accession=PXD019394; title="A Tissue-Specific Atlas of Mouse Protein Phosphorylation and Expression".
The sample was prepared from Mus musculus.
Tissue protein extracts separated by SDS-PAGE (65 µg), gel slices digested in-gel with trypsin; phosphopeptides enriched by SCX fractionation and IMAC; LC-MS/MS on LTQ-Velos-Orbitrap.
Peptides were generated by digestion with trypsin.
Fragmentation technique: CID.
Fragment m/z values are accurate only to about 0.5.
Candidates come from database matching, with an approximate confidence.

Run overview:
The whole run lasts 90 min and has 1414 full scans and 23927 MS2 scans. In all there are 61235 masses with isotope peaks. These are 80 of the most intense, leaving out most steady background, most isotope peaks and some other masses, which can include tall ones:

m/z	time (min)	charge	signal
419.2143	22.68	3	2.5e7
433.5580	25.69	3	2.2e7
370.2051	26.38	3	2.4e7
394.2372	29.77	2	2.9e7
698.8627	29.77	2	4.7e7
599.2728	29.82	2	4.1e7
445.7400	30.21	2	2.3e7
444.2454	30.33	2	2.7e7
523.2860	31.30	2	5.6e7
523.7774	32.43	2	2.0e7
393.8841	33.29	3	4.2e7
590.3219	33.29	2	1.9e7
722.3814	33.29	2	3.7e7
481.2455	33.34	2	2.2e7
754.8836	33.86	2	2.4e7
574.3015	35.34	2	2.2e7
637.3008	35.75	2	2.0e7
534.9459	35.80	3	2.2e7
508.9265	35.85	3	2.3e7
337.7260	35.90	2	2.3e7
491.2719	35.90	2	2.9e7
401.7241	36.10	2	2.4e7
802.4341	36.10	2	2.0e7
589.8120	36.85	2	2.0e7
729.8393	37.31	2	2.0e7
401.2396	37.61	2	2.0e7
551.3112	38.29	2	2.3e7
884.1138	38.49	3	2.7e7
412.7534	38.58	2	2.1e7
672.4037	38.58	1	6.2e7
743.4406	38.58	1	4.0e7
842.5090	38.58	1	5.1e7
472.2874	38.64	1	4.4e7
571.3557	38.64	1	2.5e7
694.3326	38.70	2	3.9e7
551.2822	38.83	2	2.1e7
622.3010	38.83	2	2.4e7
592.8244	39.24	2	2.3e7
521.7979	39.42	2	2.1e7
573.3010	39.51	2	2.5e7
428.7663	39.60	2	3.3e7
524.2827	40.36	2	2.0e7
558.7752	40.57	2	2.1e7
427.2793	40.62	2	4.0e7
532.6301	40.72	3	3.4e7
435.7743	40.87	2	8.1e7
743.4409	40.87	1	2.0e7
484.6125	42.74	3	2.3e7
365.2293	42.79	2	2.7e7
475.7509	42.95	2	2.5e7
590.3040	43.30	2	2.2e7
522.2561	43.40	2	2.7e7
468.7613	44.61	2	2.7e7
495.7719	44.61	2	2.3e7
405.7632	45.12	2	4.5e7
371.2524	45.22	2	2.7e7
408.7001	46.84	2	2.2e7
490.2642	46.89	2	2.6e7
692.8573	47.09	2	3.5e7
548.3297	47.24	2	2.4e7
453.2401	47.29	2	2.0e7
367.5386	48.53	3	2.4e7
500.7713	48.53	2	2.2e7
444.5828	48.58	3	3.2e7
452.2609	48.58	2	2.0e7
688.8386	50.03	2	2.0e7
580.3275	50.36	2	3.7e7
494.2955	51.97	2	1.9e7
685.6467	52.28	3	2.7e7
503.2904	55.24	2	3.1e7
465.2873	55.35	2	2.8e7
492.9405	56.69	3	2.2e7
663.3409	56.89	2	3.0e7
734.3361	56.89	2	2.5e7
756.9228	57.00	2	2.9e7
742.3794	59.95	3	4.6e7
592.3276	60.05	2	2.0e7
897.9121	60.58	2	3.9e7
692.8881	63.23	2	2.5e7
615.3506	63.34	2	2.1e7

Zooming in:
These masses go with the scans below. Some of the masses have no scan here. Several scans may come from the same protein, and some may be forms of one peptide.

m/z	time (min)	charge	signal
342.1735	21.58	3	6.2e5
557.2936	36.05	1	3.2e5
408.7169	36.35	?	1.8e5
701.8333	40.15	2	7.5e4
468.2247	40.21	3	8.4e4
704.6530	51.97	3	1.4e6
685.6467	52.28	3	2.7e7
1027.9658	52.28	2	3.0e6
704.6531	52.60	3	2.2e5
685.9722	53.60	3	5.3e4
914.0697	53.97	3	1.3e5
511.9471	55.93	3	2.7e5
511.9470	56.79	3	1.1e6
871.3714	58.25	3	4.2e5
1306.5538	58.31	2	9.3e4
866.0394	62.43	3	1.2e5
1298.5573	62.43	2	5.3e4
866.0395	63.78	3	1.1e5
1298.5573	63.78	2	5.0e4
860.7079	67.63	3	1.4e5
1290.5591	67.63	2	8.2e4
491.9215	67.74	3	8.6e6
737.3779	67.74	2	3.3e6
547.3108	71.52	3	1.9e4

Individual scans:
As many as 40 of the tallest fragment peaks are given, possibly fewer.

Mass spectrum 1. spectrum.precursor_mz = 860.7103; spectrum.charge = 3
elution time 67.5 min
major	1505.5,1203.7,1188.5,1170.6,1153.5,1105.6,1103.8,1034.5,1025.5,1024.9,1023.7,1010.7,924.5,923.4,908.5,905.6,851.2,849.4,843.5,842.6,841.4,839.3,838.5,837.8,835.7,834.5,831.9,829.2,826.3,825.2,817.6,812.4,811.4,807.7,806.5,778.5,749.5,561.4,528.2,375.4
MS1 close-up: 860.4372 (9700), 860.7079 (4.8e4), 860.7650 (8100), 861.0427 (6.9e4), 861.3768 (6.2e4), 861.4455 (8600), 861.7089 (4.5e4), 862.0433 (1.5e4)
Ion assignments: {"375.4": "y3 or y6²⁺", "561.4": "y4", "749.5": "y6", "778.5": "y14²⁺", "806.5": "y7", "811.4": "b6", "812.4": "b6 iso1", "829.2": "y15²⁺", "838.5": "b14²⁺", "905.6": "y8", "924.5": "b7", "1010.7": "b18²⁺", "1023.7": "y18-H2O²⁺", "1025.5": "b8", "1034.5": "y9", "1103.8": "b19²⁺", "1153.5": "b20²⁺", "1170.6": "b9-H2O", "1188.5": "b9"}
Top candidate: VC[Carbamidomethyl]QEMYLTYGDGEEVGGMWVEK
Confidence in the match: 90%
Not ruled out: n/a
Protein: Cytoplasmic dynein 1 heavy chain 1 (Dync1h1, Q9JHU4)

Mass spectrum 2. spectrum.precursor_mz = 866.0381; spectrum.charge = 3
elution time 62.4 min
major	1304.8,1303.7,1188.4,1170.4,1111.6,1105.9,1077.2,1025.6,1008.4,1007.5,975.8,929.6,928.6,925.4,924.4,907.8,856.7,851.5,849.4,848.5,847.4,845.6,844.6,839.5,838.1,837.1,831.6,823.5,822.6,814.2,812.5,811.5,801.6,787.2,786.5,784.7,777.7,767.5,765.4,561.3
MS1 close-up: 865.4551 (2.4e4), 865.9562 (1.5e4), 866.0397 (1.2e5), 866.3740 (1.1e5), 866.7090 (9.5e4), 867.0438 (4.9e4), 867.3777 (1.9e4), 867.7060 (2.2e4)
Against scan 1, the neutral mass is about 15.98 Da heavier. Recurring here: that scan's b6, b7, b8, b9 and y4. Moved by the same mass, divided by the ion's charge: scan 1's b19²⁺ to 1111.6, y6 to 765.4, y7 to 822.6, y14²⁺ to 786.5, y15²⁺ to 837.1.
Ion assignments: {"561.3": "y4", "765.4": "y6", "777.7": "y14-H2O²⁺", "786.5": "y14²⁺", "811.5": "b6", "822.6": "y7", "823.5": "y7 iso1", "837.1": "y15²⁺", "924.4": "b7", "925.4": "b7 iso1", "1007.5": "b8-H2O", "1025.6": "b8", "1111.6": "b19²⁺", "1170.4": "b9-H2O", "1188.4": "b9"}
Top candidate: VC[Carbamidomethyl]QEMYLTYGDGEEVGGM[Oxidation]WVEK
Confidence in the match: 90%
Not ruled out: n/a
Protein: Cytoplasmic dynein 1 heavy chain 1 (Dync1h1, Q9JHU4)

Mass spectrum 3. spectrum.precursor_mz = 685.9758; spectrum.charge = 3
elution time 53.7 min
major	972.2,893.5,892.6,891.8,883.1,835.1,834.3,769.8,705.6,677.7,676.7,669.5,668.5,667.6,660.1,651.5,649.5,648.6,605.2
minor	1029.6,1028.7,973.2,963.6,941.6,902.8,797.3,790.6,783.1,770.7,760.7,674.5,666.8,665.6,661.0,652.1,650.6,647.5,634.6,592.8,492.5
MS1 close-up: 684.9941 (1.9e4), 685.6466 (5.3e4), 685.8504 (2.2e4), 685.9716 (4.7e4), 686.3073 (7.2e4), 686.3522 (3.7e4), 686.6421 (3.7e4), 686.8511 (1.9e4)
Ion assignments: {"492.5": "y4", "605.2": "y10²⁺", "648.6": "y16³⁺ or y11²⁺", "705.6": "y12²⁺", "769.8": "y13²⁺", "783.1": "b13²⁺", "834.3": "y14²⁺", "883.1": "y15-H2O²⁺", "891.8": "y15²⁺", "941.6": "b16²⁺", "972.2": "y16²⁺"}
Top candidate: LC[Carbamidomethyl]DEQ[Deamidated]LSSQSHYDFGLR
Confidence in the match: 85%
Not ruled out: LC[Carbamidomethyl]DEQLSSQ[Deamidated]SHYDFGLR, 5%
The doubt is over which residue is modified.
Protein: Cytoplasmic dynein 1 heavy chain 1 (Dync1h1, Q9JHU4)

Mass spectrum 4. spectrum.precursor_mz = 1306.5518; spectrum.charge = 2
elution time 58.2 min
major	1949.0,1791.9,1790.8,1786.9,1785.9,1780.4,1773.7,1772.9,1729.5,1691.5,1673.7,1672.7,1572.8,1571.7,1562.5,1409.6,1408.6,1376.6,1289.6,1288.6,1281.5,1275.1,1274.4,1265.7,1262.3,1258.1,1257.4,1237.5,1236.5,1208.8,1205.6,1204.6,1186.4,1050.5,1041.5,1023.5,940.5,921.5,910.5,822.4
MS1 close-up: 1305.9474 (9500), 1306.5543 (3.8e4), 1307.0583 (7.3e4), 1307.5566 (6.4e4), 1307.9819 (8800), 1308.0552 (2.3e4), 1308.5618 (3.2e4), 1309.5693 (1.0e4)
Relative to scan 2, the neutral mass is about 16.00 Da heavier. Recurring here: that scan's y7. Moved by the same mass: scan 2's b7 to 940.5, b8 to 1041.5, b9 to 1204.6.
Ion assignments: {"822.4": "y7", "921.5": "y8", "940.5": "b7", "1023.5": "b8-H2O", "1041.5": "b8", "1050.5": "y9", "1186.4": "b9-H2O", "1204.6": "b9", "1205.6": "b9 iso1", "1236.5": "y11", "1237.5": "y11 iso1", "1257.4": "y21²⁺", "1376.6": "b11", "1408.6": "y13", "1409.6": "y13 iso1", "1562.5": "b13", "1571.7": "y14", "1572.8": "y14 iso1", "1672.7": "y15", "1691.5": "b14", "1772.9": "b15-H2O", "1785.9": "y16", "1786.9": "y16 iso1", "1790.8": "b15", "1791.9": "b15 iso1", "1949.0": "y17"}
Top candidate: VC[Carbamidomethyl]QEM[Oxidation]YLTYGDGEEVGGM[Oxidation]WVEK
Confidence in the match: 90%
Not ruled out: n/a
Protein: Cytoplasmic dynein 1 heavy chain 1 (Dync1h1, Q9JHU4)

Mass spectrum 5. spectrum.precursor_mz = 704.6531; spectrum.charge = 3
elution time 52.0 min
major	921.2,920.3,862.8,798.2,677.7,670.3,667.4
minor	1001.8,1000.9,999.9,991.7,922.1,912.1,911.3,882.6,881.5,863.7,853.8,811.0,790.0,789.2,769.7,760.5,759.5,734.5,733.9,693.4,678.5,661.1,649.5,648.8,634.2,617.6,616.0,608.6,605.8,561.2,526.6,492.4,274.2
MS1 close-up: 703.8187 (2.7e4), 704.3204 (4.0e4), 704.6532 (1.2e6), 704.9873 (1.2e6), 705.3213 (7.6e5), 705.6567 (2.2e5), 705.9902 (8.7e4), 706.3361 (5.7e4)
Ion assignments: {"274.2": "b2", "492.4": "y4", "634.2": "y10²⁺", "667.4": "y16³⁺", "677.7": "y11²⁺", "733.9": "y12²⁺", "759.5": "b6", "798.2": "y13²⁺", "811.0": "b13²⁺", "862.8": "y14²⁺", "920.3": "y15²⁺", "999.9": "y16²⁺"}
Top candidate: LC[Carbamidomethyl]DEQLSSQSH[Carbamidomethyl]YDFGLR
Confidence in the match: 40%
Not ruled out: LC[Carbamidomethyl]DEQLSSQSHYD[Carbamidomethyl]FGLR, 30%; other, 30%
The doubt is over which residue is modified.
Protein: Cytoplasmic dynein 1 heavy chain 1 (Dync1h1, Q9JHU4), if the peptide is right

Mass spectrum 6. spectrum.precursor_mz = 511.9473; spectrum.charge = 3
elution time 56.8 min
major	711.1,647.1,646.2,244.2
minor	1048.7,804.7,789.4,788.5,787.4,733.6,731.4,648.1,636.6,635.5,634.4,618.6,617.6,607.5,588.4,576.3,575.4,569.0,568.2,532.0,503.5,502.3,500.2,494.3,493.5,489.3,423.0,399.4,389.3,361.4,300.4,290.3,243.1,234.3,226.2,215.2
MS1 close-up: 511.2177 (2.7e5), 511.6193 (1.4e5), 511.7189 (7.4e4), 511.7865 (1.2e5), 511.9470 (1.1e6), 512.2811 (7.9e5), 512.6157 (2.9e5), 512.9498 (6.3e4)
Ion assignments: no assignments
Top candidate: none found

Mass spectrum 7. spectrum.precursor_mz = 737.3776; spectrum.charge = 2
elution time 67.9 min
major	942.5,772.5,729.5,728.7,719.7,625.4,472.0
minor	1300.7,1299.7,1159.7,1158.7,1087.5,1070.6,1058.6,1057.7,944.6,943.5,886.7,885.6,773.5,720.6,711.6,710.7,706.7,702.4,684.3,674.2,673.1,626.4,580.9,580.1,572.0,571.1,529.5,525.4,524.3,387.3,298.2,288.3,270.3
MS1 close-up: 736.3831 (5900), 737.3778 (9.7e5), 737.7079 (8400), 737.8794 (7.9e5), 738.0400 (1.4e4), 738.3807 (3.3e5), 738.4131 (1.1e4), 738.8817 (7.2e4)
Ion assignments: {"270.3": "y2-H2O", "298.2": "b2-H2O", "387.3": "y3", "472.0": "y8²⁺", "524.3": "y4", "525.4": "y4 iso1", "529.5": "y9²⁺", "571.1": "y10-H2O²⁺", "580.1": "y10²⁺", "625.4": "y5", "626.4": "y5 iso1", "673.1": "y11²⁺", "684.3": "b6-H2O", "702.4": "b6", "728.7": "p-H2O²⁺", "772.5": "y6", "773.5": "y6 iso1", "885.6": "y7", "886.7": "y7 iso1", "942.5": "y8", "943.5": "y8 iso1", "1057.7": "y9", "1058.6": "y9 iso1", "1087.5": "b9", "1158.7": "y10", "1159.7": "y10 iso1", "1299.7": "b11"}
Top candidate: EWTDGLFTHVLR
Confidence in the match: 99%
Not ruled out: n/a
Protein: Cytoplasmic dynein 1 heavy chain 1 (Dync1h1, Q9JHU4)

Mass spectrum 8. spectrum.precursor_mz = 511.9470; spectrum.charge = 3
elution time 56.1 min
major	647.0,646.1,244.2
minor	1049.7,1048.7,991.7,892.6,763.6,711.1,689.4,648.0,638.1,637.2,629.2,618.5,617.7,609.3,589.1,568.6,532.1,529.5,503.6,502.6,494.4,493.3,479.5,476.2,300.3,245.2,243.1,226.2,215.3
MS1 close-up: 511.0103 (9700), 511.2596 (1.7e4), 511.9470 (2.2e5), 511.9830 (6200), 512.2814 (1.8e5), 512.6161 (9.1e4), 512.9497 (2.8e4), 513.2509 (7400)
Ion assignments: {"243.1": "b2", "244.2": "y2", "617.7": "y11²⁺", "646.1": "b12²⁺", "711.1": "y13²⁺"}
Top candidate: LEGVEGVAHIID[Carbamidomethyl]PK
Confidence in the match: 50%
Not ruled out: LEGVEGVAH[Carbamidomethyl]IIDPK, 15%; LEGVE[Carbamidomethyl]GVAHIIDPK, 5%; other, 30%
The doubt is over which residue is modified.
Protein: Cytoplasmic dynein 1 heavy chain 1 (Dync1h1, Q9JHU4), if the peptide is right

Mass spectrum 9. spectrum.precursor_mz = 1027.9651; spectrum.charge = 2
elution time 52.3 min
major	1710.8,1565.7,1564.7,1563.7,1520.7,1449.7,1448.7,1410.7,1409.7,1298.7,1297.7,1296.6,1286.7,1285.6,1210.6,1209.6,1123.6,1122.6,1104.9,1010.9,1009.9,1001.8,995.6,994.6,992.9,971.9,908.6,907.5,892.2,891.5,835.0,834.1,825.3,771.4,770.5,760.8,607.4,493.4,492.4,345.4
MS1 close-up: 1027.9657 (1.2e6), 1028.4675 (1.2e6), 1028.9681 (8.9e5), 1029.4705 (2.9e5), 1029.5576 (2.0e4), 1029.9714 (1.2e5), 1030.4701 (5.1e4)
Compared with scan 3, this peptide measures about 0.99 Da lighter. Shared peaks include scan 3's y4, y14²⁺ and y15²⁺.
Ion assignments: {"345.4": "y3", "492.4": "y4", "493.4": "y4 iso1", "607.4": "y5", "770.5": "y6", "771.4": "y6 iso1", "834.1": "y14²⁺", "891.5": "y15²⁺", "907.5": "y7", "908.6": "y7 iso1", "994.6": "y8", "995.6": "y8 iso1", "1122.6": "y9", "1123.6": "y9 iso1", "1209.6": "y10", "1210.6": "y10 iso1", "1285.6": "b11", "1286.7": "b11 iso1", "1296.6": "y11", "1297.7": "y11 iso1", "1409.7": "y12", "1410.7": "y12 iso1", "1448.7": "b12", "1449.7": "b12 iso1", "1520.7": "y13-NH3", "1563.7": "b13", "1564.7": "b13 iso1", "1710.8": "b14"}
Top candidate: LC[Carbamidomethyl]DEQLSSQSHYDFGLR
Confidence in the match: 99%
Not ruled out: n/a
Protein: Cytoplasmic dynein 1 heavy chain 1 (Dync1h1, Q9JHU4)

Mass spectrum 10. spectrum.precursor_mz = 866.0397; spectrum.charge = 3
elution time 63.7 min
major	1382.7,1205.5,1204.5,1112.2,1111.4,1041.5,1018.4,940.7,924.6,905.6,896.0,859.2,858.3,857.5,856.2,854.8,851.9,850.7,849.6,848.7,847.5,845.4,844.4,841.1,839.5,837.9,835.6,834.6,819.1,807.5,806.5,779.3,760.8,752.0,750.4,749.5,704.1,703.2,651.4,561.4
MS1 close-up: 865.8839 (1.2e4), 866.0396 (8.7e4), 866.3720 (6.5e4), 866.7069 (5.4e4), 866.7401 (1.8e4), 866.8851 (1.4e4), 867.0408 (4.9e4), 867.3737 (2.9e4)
Relative to scan 4, this peptide measures about 15.99 Da lighter. The peaks in common include that scan's b7 and b8. Moved by the same mass: that scan's y7 to 806.5, y8 to 905.6.
Ion assignments: {"561.4": "y4", "749.5": "y6", "750.4": "y6 iso1", "806.5": "y7", "807.5": "y7 iso1", "896.0": "b15²⁺", "905.6": "y8", "924.6": "b16²⁺", "940.7": "b7", "1018.4": "b18²⁺", "1041.5": "b8", "1111.4": "b19²⁺"}
Top candidate: VC[Carbamidomethyl]QEM[Oxidation]YLTYGDGEEVGGMWVEK
Confidence in the match: 90%
Not ruled out: n/a
Protein: Cytoplasmic dynein 1 heavy chain 1 (Dync1h1, Q9JHU4)

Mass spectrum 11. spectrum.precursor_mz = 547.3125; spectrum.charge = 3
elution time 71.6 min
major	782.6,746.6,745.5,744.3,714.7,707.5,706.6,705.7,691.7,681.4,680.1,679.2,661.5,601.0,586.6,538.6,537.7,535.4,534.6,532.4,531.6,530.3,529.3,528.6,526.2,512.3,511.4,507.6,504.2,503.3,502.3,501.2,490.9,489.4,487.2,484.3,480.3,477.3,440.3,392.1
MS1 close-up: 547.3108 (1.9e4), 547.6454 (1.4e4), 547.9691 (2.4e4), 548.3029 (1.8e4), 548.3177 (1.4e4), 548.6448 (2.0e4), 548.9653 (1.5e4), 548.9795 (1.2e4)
Ion assignments: {"392.1": "y7²⁺", "440.3": "y4", "480.3": "b8²⁺", "601.0": "b10²⁺", "681.4": "y6", "714.7": "y12²⁺", "745.5": "b6", "746.6": "b6 iso1", "782.6": "y7"}
Top candidate: VLQLYQITQINHGL
Confidence in the match: 45%
Not ruled out: other, 55%
Protein: Cytoplasmic dynein 1 heavy chain 1 (Dync1h1, Q9JHU4), if the peptide is right

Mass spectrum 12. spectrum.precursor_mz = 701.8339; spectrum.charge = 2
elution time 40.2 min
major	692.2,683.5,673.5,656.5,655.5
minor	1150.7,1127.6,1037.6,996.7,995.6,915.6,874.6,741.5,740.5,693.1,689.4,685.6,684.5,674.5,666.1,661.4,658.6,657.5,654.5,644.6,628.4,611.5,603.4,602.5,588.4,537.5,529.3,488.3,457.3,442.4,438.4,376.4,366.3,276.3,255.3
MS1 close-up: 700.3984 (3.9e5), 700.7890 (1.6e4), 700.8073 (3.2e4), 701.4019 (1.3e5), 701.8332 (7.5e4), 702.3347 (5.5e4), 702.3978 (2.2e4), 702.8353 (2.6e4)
Ion assignments: {"276.3": "y2", "366.3": "b3", "488.3": "y4", "529.3": "b4", "603.4": "y5", "874.6": "y8", "915.6": "b8", "1037.6": "y9", "1127.6": "b10", "1150.7": "y10"}
Top candidate: DHLYGTLDPN[Deamidated]TR
Confidence in the match: 90%
Not ruled out: n/a
Protein: Cytoplasmic dynein 1 heavy chain 1 (Dync1h1, Q9JHU4)

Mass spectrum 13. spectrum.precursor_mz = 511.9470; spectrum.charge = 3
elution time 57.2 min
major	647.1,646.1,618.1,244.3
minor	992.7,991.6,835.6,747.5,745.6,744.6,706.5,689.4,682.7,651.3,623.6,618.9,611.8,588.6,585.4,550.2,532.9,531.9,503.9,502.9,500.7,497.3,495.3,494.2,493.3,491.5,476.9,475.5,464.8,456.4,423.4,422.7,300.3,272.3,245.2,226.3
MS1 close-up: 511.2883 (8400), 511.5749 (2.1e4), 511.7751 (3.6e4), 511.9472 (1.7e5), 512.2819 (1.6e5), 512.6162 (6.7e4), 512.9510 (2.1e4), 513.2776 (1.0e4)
Ion assignments: {"244.3": "y2", "300.3": "b2", "531.9": "b10²⁺", "588.6": "b11²⁺", "618.1": "y12²⁺", "646.1": "b12²⁺"}
Top candidate: [Carbamidomethyl]-LEGVEGVAHIIDPK
Confidence in the match: 45%
Not ruled out: LE[Carbamidomethyl]GVEGVAHIIDPK, 20%; LEGVEGVAH[Carbamidomethyl]IIDPK, 15%; other, 20%
The doubt is over which residue is modified.
Protein: Cytoplasmic dynein 1 heavy chain 1 (Dync1h1, Q9JHU4), if the peptide is right

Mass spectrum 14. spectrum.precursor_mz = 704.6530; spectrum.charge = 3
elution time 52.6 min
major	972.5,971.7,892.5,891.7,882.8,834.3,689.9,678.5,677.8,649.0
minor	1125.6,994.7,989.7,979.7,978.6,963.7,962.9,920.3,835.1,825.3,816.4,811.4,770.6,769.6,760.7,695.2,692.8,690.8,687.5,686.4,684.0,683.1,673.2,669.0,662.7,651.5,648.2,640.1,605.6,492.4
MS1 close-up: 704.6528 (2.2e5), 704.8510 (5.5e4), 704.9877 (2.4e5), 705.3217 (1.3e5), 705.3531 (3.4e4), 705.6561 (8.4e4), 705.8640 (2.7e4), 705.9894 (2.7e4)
Relative to scan 9, this peptide measures about 57.02 Da heavier. Shared peaks include scan 9's y4, y14²⁺ and y15²⁺.
Ion assignments: {"492.4": "y4", "649.0": "y11²⁺", "769.6": "y13²⁺", "816.4": "b6", "834.3": "y14²⁺", "882.8": "y15-NH3²⁺ or y15-H2O²⁺", "891.7": "y15²⁺", "971.7": "y16²⁺"}
Top candidate: [Carbamidomethyl]-LC[Carbamidomethyl]DEQLSSQSHYDFGLR
Confidence in the match: 70%
Not ruled out: LC[Carbamidomethyl]D[Carbamidomethyl]EQLSSQSHYDFGLR, 10%; other, 20%
The doubt is over which residue is modified.
Protein: Cytoplasmic dynein 1 heavy chain 1 (Dync1h1, Q9JHU4), if the peptide is right

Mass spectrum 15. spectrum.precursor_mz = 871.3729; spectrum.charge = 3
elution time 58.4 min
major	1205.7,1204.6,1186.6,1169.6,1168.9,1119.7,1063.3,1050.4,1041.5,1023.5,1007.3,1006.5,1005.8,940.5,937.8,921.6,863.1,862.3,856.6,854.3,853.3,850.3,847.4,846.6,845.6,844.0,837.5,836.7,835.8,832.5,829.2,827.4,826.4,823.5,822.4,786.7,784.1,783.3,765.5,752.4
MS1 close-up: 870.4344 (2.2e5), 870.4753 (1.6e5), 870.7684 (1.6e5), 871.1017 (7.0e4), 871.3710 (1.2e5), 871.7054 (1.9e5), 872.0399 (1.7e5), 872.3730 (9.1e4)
Same neutral mass as scan 4, in a different charge state and at about the same time. Recurring here: scan 4's b7, b8, b9, y7 and y8.
Ion assignments: {"765.5": "y6", "786.7": "y14²⁺", "822.4": "y7", "823.5": "y7 iso1", "827.4": "b6", "921.6": "y8", "940.5": "b7", "1023.5": "b8-H2O", "1041.5": "b8", "1119.7": "b19²⁺", "1186.6": "b9-H2O", "1204.6": "b9"}
Top candidate: VC[Carbamidomethyl]QEM[Oxidation]YLTYGDGEEVGGM[Oxidation]WVEK
Confidence in the match: 90%
Not ruled out: n/a
Protein: Cytoplasmic dynein 1 heavy chain 1 (Dync1h1, Q9JHU4)

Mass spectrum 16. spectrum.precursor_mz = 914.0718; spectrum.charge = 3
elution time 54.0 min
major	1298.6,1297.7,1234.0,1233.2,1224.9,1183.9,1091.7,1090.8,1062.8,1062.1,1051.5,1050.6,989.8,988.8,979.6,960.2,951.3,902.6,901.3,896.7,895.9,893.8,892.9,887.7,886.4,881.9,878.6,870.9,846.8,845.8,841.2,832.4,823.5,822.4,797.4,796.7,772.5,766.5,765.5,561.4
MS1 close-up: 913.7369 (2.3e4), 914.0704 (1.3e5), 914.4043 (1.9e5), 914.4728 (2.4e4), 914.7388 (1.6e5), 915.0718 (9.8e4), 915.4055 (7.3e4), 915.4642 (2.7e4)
Against scan 15, the neutral mass is about 128.10 Da heavier. Shared peaks include that scan's y6 and y7. Moved by the same mass, divided by the ion's charge: that scan's b19²⁺ to 1183.9 (b20²⁺ here).
Ion assignments: {"561.4": "y4", "765.5": "y6", "766.5": "y6 iso1", "772.5": "b13-H2O²⁺", "822.4": "y7", "823.5": "y7 iso1", "845.8": "b14²⁺", "893.8": "y16²⁺", "960.2": "b16²⁺", "979.6": "b17-H2O²⁺", "988.8": "b17²⁺", "1050.6": "y9", "1051.5": "y9 iso1", "1090.8": "b19²⁺", "1183.9": "b20²⁺", "1233.2": "b21²⁺", "1297.7": "b22²⁺"}
Top candidate: KVC[Carbamidomethyl]QEM[Oxidation]YLTYGDGEEVGGM[Oxidation]WVEK
Confidence in the match: 90%
Not ruled out: n/a
Protein: Cytoplasmic dynein 1 heavy chain 1 (Dync1h1, Q9JHU4)

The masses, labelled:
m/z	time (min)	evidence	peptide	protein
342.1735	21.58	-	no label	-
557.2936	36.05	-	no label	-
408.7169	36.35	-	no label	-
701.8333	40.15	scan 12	DHLYGTLDPN[Deamidated]TR	Dync1h1
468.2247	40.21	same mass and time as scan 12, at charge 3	DHLYGTLDPN[Deamidated]TR	Dync1h1
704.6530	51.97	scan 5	LC[Carbamidomethyl]DEQLSSQSH[Carbamidomethyl]YDFGLR (only a guess)	Dync1h1, if the peptide is right
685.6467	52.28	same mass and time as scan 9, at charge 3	LC[Carbamidomethyl]DEQLSSQSHYDFGLR	Dync1h1
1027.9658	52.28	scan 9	LC[Carbamidomethyl]DEQLSSQSHYDFGLR	Dync1h1
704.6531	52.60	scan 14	[Carbamidomethyl]-LC[Carbamidomethyl]DEQLSSQSHYDFGLR (uncertain)	Dync1h1, if the peptide is right
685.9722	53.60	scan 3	LC[Carbamidomethyl]DEQ[Deamidated]LSSQSHYDFGLR (site uncertain)	Dync1h1
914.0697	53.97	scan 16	KVC[Carbamidomethyl]QEM[Oxidation]YLTYGDGEEVGGM[Oxidation]WVEK	Dync1h1
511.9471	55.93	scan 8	LEGVEGVAHIID[Carbamidomethyl]PK (only a guess)	Dync1h1, if the peptide is right
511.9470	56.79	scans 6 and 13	[Carbamidomethyl]-LEGVEGVAHIIDPK (only a guess)	Dync1h1, if the peptide is right
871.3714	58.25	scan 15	VC[Carbamidomethyl]QEM[Oxidation]YLTYGDGEEVGGM[Oxidation]WVEK	Dync1h1
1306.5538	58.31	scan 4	VC[Carbamidomethyl]QEM[Oxidation]YLTYGDGEEVGGM[Oxidation]WVEK	Dync1h1
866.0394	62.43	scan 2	VC[Carbamidomethyl]QEMYLTYGDGEEVGGM[Oxidation]WVEK	Dync1h1
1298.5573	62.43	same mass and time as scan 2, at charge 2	VC[Carbamidomethyl]QEMYLTYGDGEEVGGM[Oxidation]WVEK	Dync1h1
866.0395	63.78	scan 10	VC[Carbamidomethyl]QEM[Oxidation]YLTYGDGEEVGGMWVEK	Dync1h1
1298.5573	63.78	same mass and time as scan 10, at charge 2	VC[Carbamidomethyl]QEM[Oxidation]YLTYGDGEEVGGMWVEK	Dync1h1
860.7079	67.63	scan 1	VC[Carbamidomethyl]QEMYLTYGDGEEVGGMWVEK	Dync1h1
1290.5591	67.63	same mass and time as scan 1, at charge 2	VC[Carbamidomethyl]QEMYLTYGDGEEVGGMWVEK	Dync1h1
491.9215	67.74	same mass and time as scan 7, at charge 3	EWTDGLFTHVLR	Dync1h1
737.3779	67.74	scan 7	EWTDGLFTHVLR	Dync1h1
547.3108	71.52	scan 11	VLQLYQITQINHGL (only a guess)	Dync1h1, if the peptide is right

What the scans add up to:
- Scans 1, 2, 3, 4, 7, 9, 10, 12, 15 and 16: 5 peptides of Cytoplasmic dynein 1 heavy chain 1 (Dync1h1, Q9JHU4). These scans cover residues 2073-2089, 2182-2204 and 2260-2283 of its 4644 residues. Scans 5, 8, 11, 13 and 14 may belong here too.